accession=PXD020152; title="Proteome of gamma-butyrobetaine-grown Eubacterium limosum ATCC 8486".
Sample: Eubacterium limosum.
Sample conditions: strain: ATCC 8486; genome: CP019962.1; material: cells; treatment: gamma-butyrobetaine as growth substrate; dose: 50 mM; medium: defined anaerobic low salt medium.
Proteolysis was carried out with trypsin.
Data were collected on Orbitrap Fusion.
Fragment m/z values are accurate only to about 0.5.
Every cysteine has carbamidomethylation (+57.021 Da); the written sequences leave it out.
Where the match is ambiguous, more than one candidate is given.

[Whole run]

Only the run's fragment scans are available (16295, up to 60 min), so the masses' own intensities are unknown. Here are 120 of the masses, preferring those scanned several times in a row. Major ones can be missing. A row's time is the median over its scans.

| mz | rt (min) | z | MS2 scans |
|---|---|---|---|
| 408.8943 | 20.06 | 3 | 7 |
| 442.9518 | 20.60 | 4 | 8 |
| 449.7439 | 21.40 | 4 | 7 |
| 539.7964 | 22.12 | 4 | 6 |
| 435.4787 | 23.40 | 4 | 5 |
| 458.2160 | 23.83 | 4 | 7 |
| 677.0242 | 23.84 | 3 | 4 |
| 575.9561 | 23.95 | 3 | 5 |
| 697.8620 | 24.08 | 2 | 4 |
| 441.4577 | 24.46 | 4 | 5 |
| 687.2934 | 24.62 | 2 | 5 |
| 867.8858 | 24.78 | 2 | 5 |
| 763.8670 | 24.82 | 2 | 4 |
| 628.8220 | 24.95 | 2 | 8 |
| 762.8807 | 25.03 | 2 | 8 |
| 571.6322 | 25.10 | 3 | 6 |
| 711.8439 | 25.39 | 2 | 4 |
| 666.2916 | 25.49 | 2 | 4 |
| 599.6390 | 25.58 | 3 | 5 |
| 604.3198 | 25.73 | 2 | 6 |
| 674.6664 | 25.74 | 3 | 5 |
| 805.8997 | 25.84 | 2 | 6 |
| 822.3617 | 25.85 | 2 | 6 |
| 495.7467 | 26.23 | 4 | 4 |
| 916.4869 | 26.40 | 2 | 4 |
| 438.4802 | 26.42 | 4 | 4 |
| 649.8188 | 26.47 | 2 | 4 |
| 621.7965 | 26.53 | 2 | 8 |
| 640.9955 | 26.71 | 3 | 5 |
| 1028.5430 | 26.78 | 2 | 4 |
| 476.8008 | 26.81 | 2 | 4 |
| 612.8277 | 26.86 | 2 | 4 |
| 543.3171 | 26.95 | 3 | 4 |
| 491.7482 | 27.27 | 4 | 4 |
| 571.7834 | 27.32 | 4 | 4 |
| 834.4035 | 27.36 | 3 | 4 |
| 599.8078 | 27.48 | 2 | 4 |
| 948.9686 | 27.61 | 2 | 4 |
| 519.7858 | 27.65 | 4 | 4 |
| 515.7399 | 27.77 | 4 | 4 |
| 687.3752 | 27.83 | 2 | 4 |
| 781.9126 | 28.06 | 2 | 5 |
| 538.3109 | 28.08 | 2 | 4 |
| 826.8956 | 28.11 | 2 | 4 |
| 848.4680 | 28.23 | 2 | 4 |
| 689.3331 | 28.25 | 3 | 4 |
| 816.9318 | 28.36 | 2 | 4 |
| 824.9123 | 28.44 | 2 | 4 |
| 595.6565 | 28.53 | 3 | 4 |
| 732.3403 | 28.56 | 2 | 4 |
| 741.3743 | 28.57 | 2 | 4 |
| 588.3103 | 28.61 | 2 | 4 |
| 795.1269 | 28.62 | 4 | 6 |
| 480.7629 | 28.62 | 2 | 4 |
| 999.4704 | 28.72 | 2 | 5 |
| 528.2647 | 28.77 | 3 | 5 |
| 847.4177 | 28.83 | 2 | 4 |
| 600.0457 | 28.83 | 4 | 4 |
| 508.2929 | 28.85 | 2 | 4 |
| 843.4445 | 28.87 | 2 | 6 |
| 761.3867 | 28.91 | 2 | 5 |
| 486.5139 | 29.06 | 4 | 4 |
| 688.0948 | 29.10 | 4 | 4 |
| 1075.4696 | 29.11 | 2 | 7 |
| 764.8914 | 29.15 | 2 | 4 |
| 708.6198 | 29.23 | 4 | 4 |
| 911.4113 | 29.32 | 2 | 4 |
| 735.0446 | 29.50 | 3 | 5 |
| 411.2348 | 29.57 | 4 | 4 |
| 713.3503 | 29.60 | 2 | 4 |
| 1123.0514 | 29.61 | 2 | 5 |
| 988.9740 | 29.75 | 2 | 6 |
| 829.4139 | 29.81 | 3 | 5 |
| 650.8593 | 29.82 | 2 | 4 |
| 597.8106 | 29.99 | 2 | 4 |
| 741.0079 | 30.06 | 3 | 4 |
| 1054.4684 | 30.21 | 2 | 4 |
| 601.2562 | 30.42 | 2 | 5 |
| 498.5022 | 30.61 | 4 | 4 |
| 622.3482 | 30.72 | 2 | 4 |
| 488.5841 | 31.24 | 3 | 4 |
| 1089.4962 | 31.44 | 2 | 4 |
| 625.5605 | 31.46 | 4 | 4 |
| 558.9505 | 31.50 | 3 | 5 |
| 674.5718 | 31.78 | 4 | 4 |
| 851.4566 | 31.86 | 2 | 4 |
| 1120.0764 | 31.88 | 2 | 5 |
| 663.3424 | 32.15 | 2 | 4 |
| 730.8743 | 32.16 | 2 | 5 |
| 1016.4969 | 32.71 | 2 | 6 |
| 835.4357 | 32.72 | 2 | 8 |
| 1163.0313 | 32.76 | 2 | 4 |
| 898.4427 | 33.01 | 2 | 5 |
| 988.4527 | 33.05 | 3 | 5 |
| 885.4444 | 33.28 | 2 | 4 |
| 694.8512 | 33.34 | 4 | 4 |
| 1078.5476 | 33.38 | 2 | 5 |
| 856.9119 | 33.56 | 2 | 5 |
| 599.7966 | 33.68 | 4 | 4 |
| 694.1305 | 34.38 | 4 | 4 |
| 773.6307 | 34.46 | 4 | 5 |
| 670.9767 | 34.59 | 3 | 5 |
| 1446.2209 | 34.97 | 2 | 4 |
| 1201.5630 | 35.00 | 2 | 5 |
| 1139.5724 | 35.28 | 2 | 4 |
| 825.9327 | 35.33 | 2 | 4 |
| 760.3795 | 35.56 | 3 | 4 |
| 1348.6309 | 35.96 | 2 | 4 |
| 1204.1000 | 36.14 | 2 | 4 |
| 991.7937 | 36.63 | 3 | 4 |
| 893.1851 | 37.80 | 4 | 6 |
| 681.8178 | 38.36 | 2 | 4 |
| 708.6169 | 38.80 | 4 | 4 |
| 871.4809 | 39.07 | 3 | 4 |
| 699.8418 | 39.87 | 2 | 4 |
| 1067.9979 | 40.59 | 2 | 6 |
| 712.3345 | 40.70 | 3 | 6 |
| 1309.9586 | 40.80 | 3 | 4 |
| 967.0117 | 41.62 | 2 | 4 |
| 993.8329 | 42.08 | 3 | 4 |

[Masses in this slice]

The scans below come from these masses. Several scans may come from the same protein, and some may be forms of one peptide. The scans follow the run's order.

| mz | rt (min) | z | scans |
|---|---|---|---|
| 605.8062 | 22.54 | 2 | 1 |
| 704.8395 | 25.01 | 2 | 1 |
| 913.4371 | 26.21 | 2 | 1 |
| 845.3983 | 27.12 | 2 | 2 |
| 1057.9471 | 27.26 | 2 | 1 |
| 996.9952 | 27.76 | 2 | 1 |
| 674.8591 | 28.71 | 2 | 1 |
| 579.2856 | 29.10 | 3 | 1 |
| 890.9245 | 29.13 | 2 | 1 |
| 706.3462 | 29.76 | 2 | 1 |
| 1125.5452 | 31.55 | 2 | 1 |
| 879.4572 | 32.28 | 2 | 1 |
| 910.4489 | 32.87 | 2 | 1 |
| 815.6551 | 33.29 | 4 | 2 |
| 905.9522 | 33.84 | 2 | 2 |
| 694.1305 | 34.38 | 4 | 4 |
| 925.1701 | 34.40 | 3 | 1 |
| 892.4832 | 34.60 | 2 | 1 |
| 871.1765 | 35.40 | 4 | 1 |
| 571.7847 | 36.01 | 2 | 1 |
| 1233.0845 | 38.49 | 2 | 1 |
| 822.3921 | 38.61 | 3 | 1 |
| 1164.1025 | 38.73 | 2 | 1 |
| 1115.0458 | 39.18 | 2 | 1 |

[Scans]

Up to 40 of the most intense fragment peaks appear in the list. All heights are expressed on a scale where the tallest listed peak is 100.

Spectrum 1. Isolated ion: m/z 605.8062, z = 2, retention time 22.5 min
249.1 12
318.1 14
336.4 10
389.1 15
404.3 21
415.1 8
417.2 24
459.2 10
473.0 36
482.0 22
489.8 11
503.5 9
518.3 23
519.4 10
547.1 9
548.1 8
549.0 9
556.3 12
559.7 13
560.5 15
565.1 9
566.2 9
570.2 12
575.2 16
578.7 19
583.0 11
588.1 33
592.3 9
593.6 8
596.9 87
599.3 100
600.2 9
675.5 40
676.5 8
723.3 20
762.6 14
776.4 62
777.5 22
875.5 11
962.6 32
Explained peaks:
249.1  b2
318.1  b3-H2O
404.3  y3
417.2  b4-H2O
473.0  y9-H2O^2
482.0  y9^2
518.3  b5-H2O
519.4  b5-H2O 13C
560.5  y5
596.9  precursor-H2O^2
675.5  y6
676.5  y6 13C
776.4  y7
777.5  y7 13C
875.5  y8
962.6  y9
Top hit: FTSVTN(+0.98)GVTQR
Certainty: secure, 99%

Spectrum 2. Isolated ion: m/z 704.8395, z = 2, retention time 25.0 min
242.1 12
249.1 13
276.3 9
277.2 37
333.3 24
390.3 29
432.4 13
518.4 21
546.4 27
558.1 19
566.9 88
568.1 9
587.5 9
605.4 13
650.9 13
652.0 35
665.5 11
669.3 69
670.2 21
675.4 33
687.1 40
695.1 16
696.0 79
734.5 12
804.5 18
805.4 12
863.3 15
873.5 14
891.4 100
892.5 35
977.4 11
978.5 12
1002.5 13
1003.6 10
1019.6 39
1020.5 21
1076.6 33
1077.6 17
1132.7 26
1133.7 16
Explained peaks:
249.1  a2
276.3  y2
277.2  b2
333.3  y3
390.3  b3
432.4  y4
518.4  b4
546.4  y5
558.1  y10-H2O^2
566.9  y10^2
587.5  b5-H2O
605.4  b5
675.4  y6
696.0  precursor-H2O^2
734.5  b6
804.5  y7
863.3  b7
873.5  y8-H2O
891.4  y8
892.5  y8 13C
977.4  b8
1002.5  y9-NH3
1003.6  y9-NH3 13C
1019.6  y9
1020.5  y9 13C
1076.6  b9
1077.6  b9 13C
1132.7  y10
Top hit: FEIQSEENVGTR
Certainty: secure, 99%

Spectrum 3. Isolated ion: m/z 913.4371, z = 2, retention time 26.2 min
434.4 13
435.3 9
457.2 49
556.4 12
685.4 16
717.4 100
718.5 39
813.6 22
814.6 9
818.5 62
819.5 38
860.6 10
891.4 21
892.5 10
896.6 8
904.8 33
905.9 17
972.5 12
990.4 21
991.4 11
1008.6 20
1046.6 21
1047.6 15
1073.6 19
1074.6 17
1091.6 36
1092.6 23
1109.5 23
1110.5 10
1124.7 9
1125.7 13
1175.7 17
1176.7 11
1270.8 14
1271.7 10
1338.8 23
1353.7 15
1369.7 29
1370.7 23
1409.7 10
Explained peaks:
434.4  y4
717.4  y7
718.5  y7 13C
813.6  y15^2
818.5  y8
819.5  y8 13C
891.4  b8-H2O
892.5  b8-H2O 13C
904.8  precursor-H2O^2
990.4  b9-H2O
991.4  b9-H2O 13C
1008.6  b9
1046.6  y10
1047.6  y10 13C
1091.6  b10-H2O
1092.6  b10-H2O 13C
1109.5  b10
1110.5  b10 13C
1175.7  y11
1176.7  y11 13C
1338.8  y12
1409.7  y13
Top hit: TVSEAYEEVTPSVATDK
Certainty: secure, 99%

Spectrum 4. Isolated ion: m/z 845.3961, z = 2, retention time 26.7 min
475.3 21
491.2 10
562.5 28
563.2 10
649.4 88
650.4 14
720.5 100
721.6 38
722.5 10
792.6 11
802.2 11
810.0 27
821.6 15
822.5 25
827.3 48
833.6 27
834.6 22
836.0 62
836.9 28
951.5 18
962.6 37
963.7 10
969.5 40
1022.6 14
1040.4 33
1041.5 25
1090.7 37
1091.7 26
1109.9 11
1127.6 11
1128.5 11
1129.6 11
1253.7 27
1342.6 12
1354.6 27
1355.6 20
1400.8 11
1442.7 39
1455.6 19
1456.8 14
Explained peaks:
475.3  y4
562.5  y5
649.4  y6
650.4  y6 13C
720.5  y7
721.6  y7 13C
792.6  y14-H2O^2
833.6  y8
836.0  precursor-H2O^2
951.5  b8-H2O
962.6  y9
963.7  y9 13C
969.5  b8
1022.6  b9-H2O
1040.4  b9
1041.5  b9 13C
1090.7  y10
1091.7  y10 13C
1127.6  b10
1253.7  y11
1342.6  b12
1354.6  y12
1355.6  y12 13C
1455.6  b13
Top hit: SCSTYQEIASSQLSK at M+1
Certainty: secure, 99%

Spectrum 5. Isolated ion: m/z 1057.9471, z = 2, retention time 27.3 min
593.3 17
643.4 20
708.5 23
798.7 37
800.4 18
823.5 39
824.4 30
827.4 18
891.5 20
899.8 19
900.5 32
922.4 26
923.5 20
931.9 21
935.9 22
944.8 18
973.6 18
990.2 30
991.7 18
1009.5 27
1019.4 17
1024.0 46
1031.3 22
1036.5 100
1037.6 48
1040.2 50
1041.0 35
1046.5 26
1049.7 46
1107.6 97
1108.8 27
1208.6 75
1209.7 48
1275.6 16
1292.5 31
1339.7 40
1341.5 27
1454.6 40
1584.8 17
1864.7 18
Explained peaks:
593.3  y5
643.4  b7-H2O
708.5  y6
823.5  y7
899.8  y16^2
922.4  y8
923.5  y8 13C
1019.4  y9-NH3
1036.5  y9
1037.6  y9 13C
1107.6  y10
1208.6  y11
1209.7  y11 13C
1275.6  b13-NH3
1292.5  b13
1339.7  y12
1454.6  y13
1864.7  b18-NH3
Top hit: GSTASQEDMTANVDDMDLSK
Certainty: secure, 99%

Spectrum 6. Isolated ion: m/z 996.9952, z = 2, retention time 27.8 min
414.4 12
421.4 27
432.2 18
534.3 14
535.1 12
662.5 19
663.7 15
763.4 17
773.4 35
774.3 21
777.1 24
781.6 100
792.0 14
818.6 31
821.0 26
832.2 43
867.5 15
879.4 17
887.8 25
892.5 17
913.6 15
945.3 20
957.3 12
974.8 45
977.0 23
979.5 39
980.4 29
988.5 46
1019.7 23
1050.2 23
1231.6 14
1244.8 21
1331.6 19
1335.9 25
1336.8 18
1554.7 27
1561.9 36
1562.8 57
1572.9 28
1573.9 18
Explained peaks:
414.4  b4-H2O
421.4  y3
432.2  b4
662.5  y6
763.4  y7
781.6  y14^2
832.2  y15^2
1019.7  y9
1331.6  b12
1335.9  y12
1336.8  y12 13C
1554.7  b15-H2O
1561.9  y14
1572.9  b15
1573.9  b15 13C
Top hit: AMQTPESTQQQTGAIFVR
Certainty: probable, 90%

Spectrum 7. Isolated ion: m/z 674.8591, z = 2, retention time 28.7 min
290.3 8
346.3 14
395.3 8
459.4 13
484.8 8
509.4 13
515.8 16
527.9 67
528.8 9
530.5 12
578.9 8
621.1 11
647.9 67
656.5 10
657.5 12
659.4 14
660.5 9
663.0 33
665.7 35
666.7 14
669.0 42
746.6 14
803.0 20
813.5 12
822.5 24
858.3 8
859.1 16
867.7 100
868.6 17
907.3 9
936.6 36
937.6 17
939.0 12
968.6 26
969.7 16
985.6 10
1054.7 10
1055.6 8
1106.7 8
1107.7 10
Explained peaks:
346.3  y3
395.3  b4-H2O
459.4  y4
509.4  b5-H2O
530.5  y5
659.4  y6
665.7  precursor-H2O^2
822.5  y7
936.6  y8
937.6  y8 13C
985.6  b9-H2O
1106.7  y10
Top hit: ELGLNYEAIQAK
Certainty: secure, 99%

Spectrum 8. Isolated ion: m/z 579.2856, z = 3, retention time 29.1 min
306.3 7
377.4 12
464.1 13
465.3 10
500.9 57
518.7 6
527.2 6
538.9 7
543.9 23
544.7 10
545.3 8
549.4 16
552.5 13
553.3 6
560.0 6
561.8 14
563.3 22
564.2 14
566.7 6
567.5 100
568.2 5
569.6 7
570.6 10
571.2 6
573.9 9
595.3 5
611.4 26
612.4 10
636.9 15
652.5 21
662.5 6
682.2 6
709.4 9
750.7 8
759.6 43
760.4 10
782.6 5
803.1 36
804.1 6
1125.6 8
Explained peaks:
306.3  y5^2
377.4  y3
464.1  y4
538.9  y10^2
563.3  b11^2
595.3  y11^2
611.4  y5
612.4  y5 13C
636.9  b12^2
652.5  y12^2
759.6  y14^2
803.1  y15^2
1125.6  b11
Top hit: MSTINIAHSGIFSSDR
Certainty: secure, 99%

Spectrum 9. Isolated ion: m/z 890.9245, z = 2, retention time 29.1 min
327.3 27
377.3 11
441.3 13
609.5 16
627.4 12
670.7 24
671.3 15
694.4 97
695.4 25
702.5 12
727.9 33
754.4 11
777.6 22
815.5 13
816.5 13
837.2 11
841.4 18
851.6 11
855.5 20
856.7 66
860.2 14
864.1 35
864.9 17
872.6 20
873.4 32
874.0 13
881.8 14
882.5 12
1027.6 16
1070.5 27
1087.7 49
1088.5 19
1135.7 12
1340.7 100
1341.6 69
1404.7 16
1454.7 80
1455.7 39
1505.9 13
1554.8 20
Explained peaks:
327.3  b3
377.3  y3
441.3  b4
694.4  y6
695.4  y6 13C
727.9  y13^2
754.4  b7
777.6  y14^2
841.4  y7
851.6  b8-H2O
881.8  precursor-H2O^2
1027.6  y9
1070.5  b10-NH3
1087.7  b10
1088.5  b10 13C
1340.7  y12
1341.6  y12 13C
1404.7  b13
1454.7  y13
1455.7  y13 13C
1505.9  b14
Top hit: NLVNPDTDAFPGYTEK
Certainty: secure, 99%

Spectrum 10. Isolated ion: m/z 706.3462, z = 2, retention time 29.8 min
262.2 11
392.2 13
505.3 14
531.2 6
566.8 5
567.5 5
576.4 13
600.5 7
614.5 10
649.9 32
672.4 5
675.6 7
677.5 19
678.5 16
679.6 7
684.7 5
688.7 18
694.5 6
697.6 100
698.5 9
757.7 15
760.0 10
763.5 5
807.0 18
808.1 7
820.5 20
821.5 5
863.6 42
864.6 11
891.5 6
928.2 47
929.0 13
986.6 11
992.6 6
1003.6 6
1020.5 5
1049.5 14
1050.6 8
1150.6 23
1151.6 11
Explained peaks:
262.2  b2
392.2  y4
505.3  y5
531.2  b5-H2O
566.8  y11-H2O^2
576.4  y6
677.5  y7
697.6  precursor-H2O^2
863.6  y8
864.6  y8 13C
992.6  y9
1003.6  b9-NH3
1020.5  b9
1049.5  y10
1050.6  y10 13C
1150.6  y11
1151.6  y11 13C
Top hit: FNTGEWTALGTSK
Certainty: secure, 99%

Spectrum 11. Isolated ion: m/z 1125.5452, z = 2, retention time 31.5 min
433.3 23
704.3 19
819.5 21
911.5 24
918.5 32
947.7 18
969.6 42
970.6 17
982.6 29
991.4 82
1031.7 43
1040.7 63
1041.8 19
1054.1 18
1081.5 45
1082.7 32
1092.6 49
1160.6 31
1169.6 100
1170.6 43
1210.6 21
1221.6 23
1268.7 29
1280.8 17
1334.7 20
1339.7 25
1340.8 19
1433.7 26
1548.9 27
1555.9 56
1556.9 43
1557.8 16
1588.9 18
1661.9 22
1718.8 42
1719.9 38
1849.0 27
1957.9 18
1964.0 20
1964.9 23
Explained peaks:
433.3  b4
911.5  b8
969.6  y9
970.6  y9 13C
982.6  b9
991.4  y18^2
1031.7  y19-H2O^2
1040.7  y10
1041.8  y10 13C
1081.5  b10
1082.7  b10 13C
1169.6  y11
1170.6  y11 13C
1210.6  b11
1268.7  y12
1339.7  y13
1340.8  y13 13C
1555.9  y15
1556.9  y15 13C
1718.8  y16
1719.9  y16 13C
1964.0  y18-NH3
1964.9  y18-NH3 13C
Top hit: AVVYVYN(+0.98)TAVEAGSETSDVFK
Certainty: probable, 85%

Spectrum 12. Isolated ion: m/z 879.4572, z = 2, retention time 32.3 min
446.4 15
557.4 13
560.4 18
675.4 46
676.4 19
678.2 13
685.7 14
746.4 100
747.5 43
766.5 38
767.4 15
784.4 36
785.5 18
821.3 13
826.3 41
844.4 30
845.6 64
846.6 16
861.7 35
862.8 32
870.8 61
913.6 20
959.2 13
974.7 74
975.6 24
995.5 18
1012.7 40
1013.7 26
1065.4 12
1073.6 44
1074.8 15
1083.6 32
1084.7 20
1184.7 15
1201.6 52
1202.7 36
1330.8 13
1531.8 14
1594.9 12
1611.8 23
Explained peaks:
446.4  y3
557.4  b5
560.4  y4
675.4  y5
676.4  y5 13C
685.7  b6
746.4  y6
747.5  y6 13C
766.5  y13^2 or b7-H2O
784.4  b7
785.5  b7 13C
845.6  y7
846.6  y7 13C
870.8  precursor-H2O^2
913.6  b8
974.7  y8
975.6  y8 13C
995.5  b9-NH3
1012.7  b9
1013.7  b9 13C
1065.4  b10-H2O
1073.6  y9
1074.8  y9 13C
1083.6  b10
1084.7  b10 13C
1184.7  y10-NH3
1201.6  y10
1202.7  y10 13C
1330.8  y11
1531.8  y13
1594.9  b14-NH3
1611.8  b14
Top hit: IINSEQVEVADNWLK
Certainty: secure, 99%

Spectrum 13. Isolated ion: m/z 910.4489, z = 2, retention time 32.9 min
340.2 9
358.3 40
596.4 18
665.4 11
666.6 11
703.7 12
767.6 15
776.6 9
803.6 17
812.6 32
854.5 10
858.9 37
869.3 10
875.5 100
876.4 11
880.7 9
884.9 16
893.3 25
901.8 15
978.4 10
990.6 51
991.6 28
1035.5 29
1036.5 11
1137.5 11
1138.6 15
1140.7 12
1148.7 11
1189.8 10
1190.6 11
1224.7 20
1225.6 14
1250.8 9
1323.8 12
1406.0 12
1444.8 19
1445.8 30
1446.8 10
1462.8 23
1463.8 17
Explained peaks:
340.2  y3-H2O
358.3  y3
767.6  b7-H2O
776.6  y6
803.6  y14^2
901.8  precursor-H2O^2
978.4  y8
1035.5  y9
1036.5  y9 13C
1148.7  y10
1444.8  b13-H2O
1445.8  b13-NH3
1446.8  b13-NH3 13C
1462.8  b13
1463.8  b13 13C
Top hit: TLLNETIGDSWTMPNK
Certainty: probable, 90%

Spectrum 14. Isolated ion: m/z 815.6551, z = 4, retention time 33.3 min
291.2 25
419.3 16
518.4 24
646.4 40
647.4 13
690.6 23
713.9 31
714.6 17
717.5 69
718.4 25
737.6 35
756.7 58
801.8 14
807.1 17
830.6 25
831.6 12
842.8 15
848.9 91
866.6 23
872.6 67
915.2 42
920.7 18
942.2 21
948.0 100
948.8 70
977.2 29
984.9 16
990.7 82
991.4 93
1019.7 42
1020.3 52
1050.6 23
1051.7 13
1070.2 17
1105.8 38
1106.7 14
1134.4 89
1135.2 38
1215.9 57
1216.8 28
Explained peaks:
291.2  y3
419.3  y4
518.4  y5
646.4  y6
647.4  y6 13C
713.9  b20^3
717.5  y7
718.4  y7 13C
737.6  b21^3
756.7  b22^3
830.6  y8
831.6  y8 13C
848.9  y16^2 or b24^3
915.2  b26^3
920.7  b17^2
948.0  b27^3
977.2  b18^2
990.7  b28^3
1019.7  b29^3
1050.6  y10
1051.7  y10 13C
1070.2  b20^2
1105.8  b21^2
1134.4  b22^2
1215.9  b23^2
Top hit: SVNVHDNANAADIKDFQIDAAGYLAQVQSGK
Certainty: probable, 90%

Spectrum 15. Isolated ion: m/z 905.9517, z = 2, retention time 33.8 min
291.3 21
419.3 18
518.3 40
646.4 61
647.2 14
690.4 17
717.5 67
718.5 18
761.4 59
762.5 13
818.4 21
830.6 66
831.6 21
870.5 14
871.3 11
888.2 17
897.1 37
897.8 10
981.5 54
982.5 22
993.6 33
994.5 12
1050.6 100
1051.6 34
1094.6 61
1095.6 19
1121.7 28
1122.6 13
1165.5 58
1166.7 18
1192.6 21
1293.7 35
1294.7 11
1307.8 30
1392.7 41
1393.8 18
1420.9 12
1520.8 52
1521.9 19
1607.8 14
Relative to scan 14, this peptide measures about 1448.70 Da lighter. The peaks in common include that scan's y3, y4, y5, y6, y7, y8 and y10.
Explained peaks:
291.3  y3
419.3  y4
518.3  y5
646.4  y6
647.2  y6 13C
690.4  b6
717.5  y7
718.5  y7 13C
761.4  b7
762.5  b7 13C
818.4  b8
830.6  y8
831.6  y8 13C
897.1  precursor-H2O^2
897.8  precursor-NH3^2
981.5  b9
982.5  b9 13C
993.6  y9
994.5  y9 13C
1050.6  y10
1051.6  y10 13C
1094.6  b10
1095.6  b10 13C
1121.7  y11
1122.6  y11 13C
1165.5  b11
1166.7  b11 13C
1192.6  y12
1293.7  b12
1294.7  b12 13C
1307.8  y13
1392.7  b13
1393.8  b13 13C
1420.9  y14
1520.8  b14
1521.9  b14 13C
1607.8  b15
Top hit: DFQIDAAGYLAQVQSGK
Certainty: secure, 99%

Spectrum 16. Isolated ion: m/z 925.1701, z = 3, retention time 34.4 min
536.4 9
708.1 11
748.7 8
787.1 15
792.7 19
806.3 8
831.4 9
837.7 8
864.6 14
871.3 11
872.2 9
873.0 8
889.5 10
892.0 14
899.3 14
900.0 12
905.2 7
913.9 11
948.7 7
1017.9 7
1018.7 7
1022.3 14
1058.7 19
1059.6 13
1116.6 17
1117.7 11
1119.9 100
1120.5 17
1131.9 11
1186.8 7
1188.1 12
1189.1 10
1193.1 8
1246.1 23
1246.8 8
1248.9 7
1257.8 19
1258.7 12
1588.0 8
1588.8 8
Explained peaks:
536.4  b5
708.1  y12^2
748.7  b7
792.7  y21^3
1017.9  b10
1058.7  y9
1059.6  y9 13C
1116.6  b11
1117.7  b11 13C
1119.9  y20^2
1186.8  y10
1188.1  y21^2
1193.1  b22^2
1246.1  y22^2
1248.9  b23-H2O^2
1257.8  b23^2
1588.0  b15
Top hit: ALVDHPDAVVVNEIDKEQSIVLELK
Certainty: probable, 90%

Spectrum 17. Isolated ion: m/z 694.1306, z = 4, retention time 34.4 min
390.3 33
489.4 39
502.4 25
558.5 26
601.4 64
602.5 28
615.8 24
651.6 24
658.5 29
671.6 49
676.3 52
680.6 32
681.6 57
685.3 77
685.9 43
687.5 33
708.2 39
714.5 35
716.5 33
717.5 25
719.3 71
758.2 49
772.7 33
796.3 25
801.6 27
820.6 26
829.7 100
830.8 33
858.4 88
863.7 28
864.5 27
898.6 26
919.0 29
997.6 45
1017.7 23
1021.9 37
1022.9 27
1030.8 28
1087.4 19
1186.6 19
Same neutral mass as scan 16, in a different charge state and at about the same time. Recurring here: scan 16's b10, y10 and y12^2.
Explained peaks:
502.4  y4
601.4  y5
602.5  y5 13C
615.8  b12^2 or b17^3
651.6  y11^2
658.5  b18^3
676.3  y18^3
680.6  b13^2
687.5  b19^3
708.2  y12^2
714.5  y6
758.2  b21^3
772.7  y13^2
801.6  y7
820.6  y14-H2O^2
829.7  y14^2
858.4  b16^2
1017.7  b10
1030.8  b19^2
1087.4  b20^2
1186.6  y10
Top hit: ALVDHPDAVVVNEIDKEQSIVLELK
Certainty: secure, 99%

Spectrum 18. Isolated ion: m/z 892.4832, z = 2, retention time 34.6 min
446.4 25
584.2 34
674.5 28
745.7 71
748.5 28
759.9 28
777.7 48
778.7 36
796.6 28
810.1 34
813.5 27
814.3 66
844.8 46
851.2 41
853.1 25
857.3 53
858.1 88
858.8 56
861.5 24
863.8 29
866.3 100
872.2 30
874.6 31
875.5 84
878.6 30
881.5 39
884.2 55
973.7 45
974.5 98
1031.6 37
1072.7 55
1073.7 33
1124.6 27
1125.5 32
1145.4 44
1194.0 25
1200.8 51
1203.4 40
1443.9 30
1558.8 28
Explained peaks:
446.4  y3
584.2  b5
674.5  y5
745.7  y6
844.8  y7
973.7  y8
1072.7  y9
1073.7  y9 13C
1200.8  y10
1443.9  y12
Top hit: IINNEQVEVADIWLK
Certainty: secure, 99%

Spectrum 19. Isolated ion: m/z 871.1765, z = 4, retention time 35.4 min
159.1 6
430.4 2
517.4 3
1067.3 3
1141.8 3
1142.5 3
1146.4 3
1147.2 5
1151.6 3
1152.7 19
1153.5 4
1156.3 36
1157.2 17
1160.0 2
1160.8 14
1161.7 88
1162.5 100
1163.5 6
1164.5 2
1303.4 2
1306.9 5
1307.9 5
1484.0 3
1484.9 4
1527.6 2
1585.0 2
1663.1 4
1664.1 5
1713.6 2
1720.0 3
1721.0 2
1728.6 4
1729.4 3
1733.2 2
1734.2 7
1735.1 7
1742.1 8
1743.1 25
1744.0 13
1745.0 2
Explained peaks: none made
Top hit: unassigned

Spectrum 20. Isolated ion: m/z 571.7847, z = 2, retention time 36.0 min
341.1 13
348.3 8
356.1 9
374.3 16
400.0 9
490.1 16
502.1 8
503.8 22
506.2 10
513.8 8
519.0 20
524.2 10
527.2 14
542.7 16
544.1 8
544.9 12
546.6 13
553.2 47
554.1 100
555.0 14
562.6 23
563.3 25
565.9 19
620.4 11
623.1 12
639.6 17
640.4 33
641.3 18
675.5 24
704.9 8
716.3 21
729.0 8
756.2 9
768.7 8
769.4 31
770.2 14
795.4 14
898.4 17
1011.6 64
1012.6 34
Explained peaks:
348.3  b3
374.3  y3
640.4  b5
641.3  b5 13C
769.4  b6
770.2  b6 13C
795.4  y6
898.4  b7
1011.6  b8
1012.6  b8 13C
Top hit: SFIYEEEIL
Certainty: secure, 99%

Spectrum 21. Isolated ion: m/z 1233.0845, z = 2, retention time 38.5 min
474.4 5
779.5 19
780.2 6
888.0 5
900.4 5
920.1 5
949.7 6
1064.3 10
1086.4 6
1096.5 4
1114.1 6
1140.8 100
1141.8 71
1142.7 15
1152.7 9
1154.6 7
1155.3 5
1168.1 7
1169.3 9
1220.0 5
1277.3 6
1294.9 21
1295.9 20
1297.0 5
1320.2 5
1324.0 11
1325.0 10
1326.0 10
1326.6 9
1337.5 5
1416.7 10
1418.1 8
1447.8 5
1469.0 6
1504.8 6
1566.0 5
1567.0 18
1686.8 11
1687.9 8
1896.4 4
Explained peaks:
474.4  y4
779.5  y7
949.7  y9
1064.3  y10
1447.8  y14
1504.8  y15
1686.8  b17
1687.9  b17 13C
Top hit: LDISCDGAEGQAALDAVSAFADIR
Certainty: probable, 90%

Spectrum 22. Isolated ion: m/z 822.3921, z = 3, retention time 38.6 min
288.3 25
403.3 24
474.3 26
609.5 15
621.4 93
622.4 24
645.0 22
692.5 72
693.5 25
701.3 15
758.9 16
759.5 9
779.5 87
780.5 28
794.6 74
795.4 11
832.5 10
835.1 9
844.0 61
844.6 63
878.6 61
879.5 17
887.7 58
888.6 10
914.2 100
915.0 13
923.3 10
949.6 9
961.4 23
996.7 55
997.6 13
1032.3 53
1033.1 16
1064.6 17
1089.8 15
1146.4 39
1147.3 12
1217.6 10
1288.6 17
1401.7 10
The same neutral mass as scan 21, in a different charge state and at about the same time. Shared peaks include that scan's y4, y7, y9 and y10.
Explained peaks:
288.3  y2
403.3  y3
474.3  y4
609.5  b12^2
621.4  y5
622.4  y5 13C
645.0  b13^2
692.5  y6
693.5  y6 13C
701.3  b14^2
758.9  b15^2
779.5  y7
780.5  y7 13C
794.6  b16^2
832.5  b8
835.1  b17-H2O^2
844.0  b17^2
878.6  y8
879.5  y8 13C
887.7  b18^2
914.2  b19-H2O^2
923.3  b19^2
949.6  y9
961.4  b9
996.7  b20^2
1032.3  b21^2
1064.6  y10
1089.8  b22^2
1146.4  b23^2
1217.6  b12
1288.6  b13
1401.7  b14
Top hit: LDISCDGAEGQAALDAVSAFADIR
Certainty: secure, 99%

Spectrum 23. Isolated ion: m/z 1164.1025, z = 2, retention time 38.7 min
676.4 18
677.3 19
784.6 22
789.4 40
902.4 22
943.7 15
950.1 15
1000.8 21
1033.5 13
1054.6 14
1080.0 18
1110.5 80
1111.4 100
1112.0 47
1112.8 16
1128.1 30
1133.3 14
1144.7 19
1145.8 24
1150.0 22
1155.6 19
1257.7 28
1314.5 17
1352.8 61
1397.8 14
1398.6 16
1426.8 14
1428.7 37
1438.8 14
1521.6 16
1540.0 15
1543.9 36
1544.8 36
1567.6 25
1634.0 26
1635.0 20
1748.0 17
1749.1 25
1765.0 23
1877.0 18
Explained peaks:
676.4  y6
784.6  b7
789.4  y7
902.4  y8
943.7  y17^2
1000.8  y18^2
1144.7  y10
1257.7  y11
1397.8  a13
1428.7  y13
1543.9  y14
1544.8  y14 13C
1634.0  b15-H2O
1635.0  b15-H2O 13C
1748.0  b16-NH3
1765.0  b16
1877.0  b17-NH3
Top hit: LTINENVDGNLLEIIIEDN(+0.98)GK
Certainty: probable, 90%

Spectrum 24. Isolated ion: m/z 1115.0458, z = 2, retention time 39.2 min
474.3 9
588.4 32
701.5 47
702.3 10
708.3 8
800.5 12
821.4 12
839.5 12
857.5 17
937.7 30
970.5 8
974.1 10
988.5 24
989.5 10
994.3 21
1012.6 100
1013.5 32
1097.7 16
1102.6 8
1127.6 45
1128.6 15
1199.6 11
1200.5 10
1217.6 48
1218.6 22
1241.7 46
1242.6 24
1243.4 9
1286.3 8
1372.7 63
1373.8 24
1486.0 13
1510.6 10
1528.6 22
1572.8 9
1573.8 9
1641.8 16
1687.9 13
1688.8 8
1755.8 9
Explained peaks:
474.3  y3
588.4  y4
701.5  y5
702.3  y5 13C
800.5  y6
839.5  b8-H2O
857.5  b8
937.7  y16^2
970.5  b9-H2O
988.5  b9
989.5  b9 13C
994.3  y17^2
1012.6  y8
1013.5  y8 13C
1102.6  b10
1127.6  y9
1128.6  y9 13C
1199.6  b11-H2O
1217.6  b11
1218.6  b11 13C
1241.7  y10
1242.6  y10 13C
1372.7  y11
1373.8  y11 13C
1486.0  y12
1510.6  b14-H2O
1528.6  b14
1572.8  y13
1573.8  y13 13C
1641.8  b15
1687.9  y14
1688.8  y14 13C
1755.8  b16
Top hit: EILGEDSLMNDPDVLNWIR
Certainty: secure, 99%

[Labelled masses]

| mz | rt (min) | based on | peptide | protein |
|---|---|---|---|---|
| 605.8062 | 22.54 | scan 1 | FTSVTN(+0.98)GVTQR | a variant or close relative of Alpha-1,4 glucan phosphorylase (A0AAC9QTC6) |
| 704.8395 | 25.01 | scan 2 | FEIQSEENVGTR | histidine kinase (A0AAC9QV17) |
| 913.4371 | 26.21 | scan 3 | TVSEAYEEVTPSVATDK | ABC transporter (A0AAC9QU05) |
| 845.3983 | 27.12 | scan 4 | SCSTYQEIASSQLSK at M+1 | ABC transporter (A0AAC9QU05) |
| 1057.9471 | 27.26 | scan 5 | GSTASQEDMTANVDDMDLSK | ABC transporter (A0AAC9QU05) |
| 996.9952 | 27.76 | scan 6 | AMQTPESTQQQTGAIFVR | ABC transporter (A0AAC9QU05) |
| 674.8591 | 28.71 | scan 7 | ELGLNYEAIQAK | Alpha-1,4 glucan phosphorylase (A0AAC9QTC6) |
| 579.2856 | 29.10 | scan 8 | MSTINIAHSGIFSSDR | a variant or close relative of Alpha-1,4 glucan phosphorylase (A0AAC9QTC6) |
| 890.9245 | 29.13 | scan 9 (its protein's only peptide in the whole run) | NLVNPDTDAFPGYTEK | accD (rests on one peptide) |
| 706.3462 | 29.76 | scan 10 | FNTGEWTALGTSK | Uncharacterized protein (A0AAC9QU81) |
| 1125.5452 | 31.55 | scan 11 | AVVYVYN(+0.98)TAVEAGSETSDVFK | Uncharacterized protein (A0AAC9QU81) |
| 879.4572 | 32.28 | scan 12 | IINSEQVEVADNWLK | Alpha-1,4 glucan phosphorylase (A0AAC9QTC6) |
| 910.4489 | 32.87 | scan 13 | TLLNETIGDSWTMPNK | Alpha-1,4 glucan phosphorylase (A0AAC9QTC6) |
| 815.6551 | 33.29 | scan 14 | SVNVHDNANAADIKDFQIDAAGYLAQVQSGK | Uncharacterized protein (A0AAC9QU81) |
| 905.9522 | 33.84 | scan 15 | DFQIDAAGYLAQVQSGK | Uncharacterized protein (A0AAC9QU81) |
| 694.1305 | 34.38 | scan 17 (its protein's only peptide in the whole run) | ALVDHPDAVVVNEIDKEQSIVLELK | khpA (rests on one peptide) |
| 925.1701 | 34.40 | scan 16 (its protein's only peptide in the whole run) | ALVDHPDAVVVNEIDKEQSIVLELK | khpA (rests on one peptide) |
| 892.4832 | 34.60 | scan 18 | IINNEQVEVADIWLK | a variant or close relative of Alpha-1,4 glucan phosphorylase (A0AAC9QTC6) |
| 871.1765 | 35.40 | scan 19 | no label | - |
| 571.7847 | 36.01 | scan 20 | SFIYEEEIL | Alpha-1,4 glucan phosphorylase (A0AAC9QTC6) |
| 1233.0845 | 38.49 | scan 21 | LDISCDGAEGQAALDAVSAFADIR | Uncharacterized protein (A0AAC9QU81) |
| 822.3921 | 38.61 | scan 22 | LDISCDGAEGQAALDAVSAFADIR | Uncharacterized protein (A0AAC9QU81) |
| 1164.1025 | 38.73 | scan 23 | LTINENVDGNLLEIIIEDN(+0.98)GK | histidine kinase (A0AAC9QV17) |
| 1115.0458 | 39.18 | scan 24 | EILGEDSLMNDPDVLNWIR | histidine kinase (A0AAC9QV17) |

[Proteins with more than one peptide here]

- Scans 1, 7, 8, 12, 13, 18 and 20: 7 peptides of Alpha-1,4 glucan phosphorylase (B2M23_07180, A0AAC9QTC6) or of its close relatives.
- Scans 2, 23 and 24: 3 peptides of histidine kinase (B2M23_11920, A0AAC9QV17). These scans cover residues 25-45, 86-97 and 151-169 of its 182 residues.
- Scans 3, 4, 5 and 6: 4 peptides of ABC transporter (B2M23_09075, A0AAC9QU05). These scans cover residues 76-92, 142-161, 184-201 and 725-739 of its 745 residues.
- Scans 10, 11, 14, 15, 21 and 22: 5 peptides of Uncharacterized protein (B2M23_09160, A0AAC9QU81). These scans cover residues 106-142 and 146-197 of its 211 residues.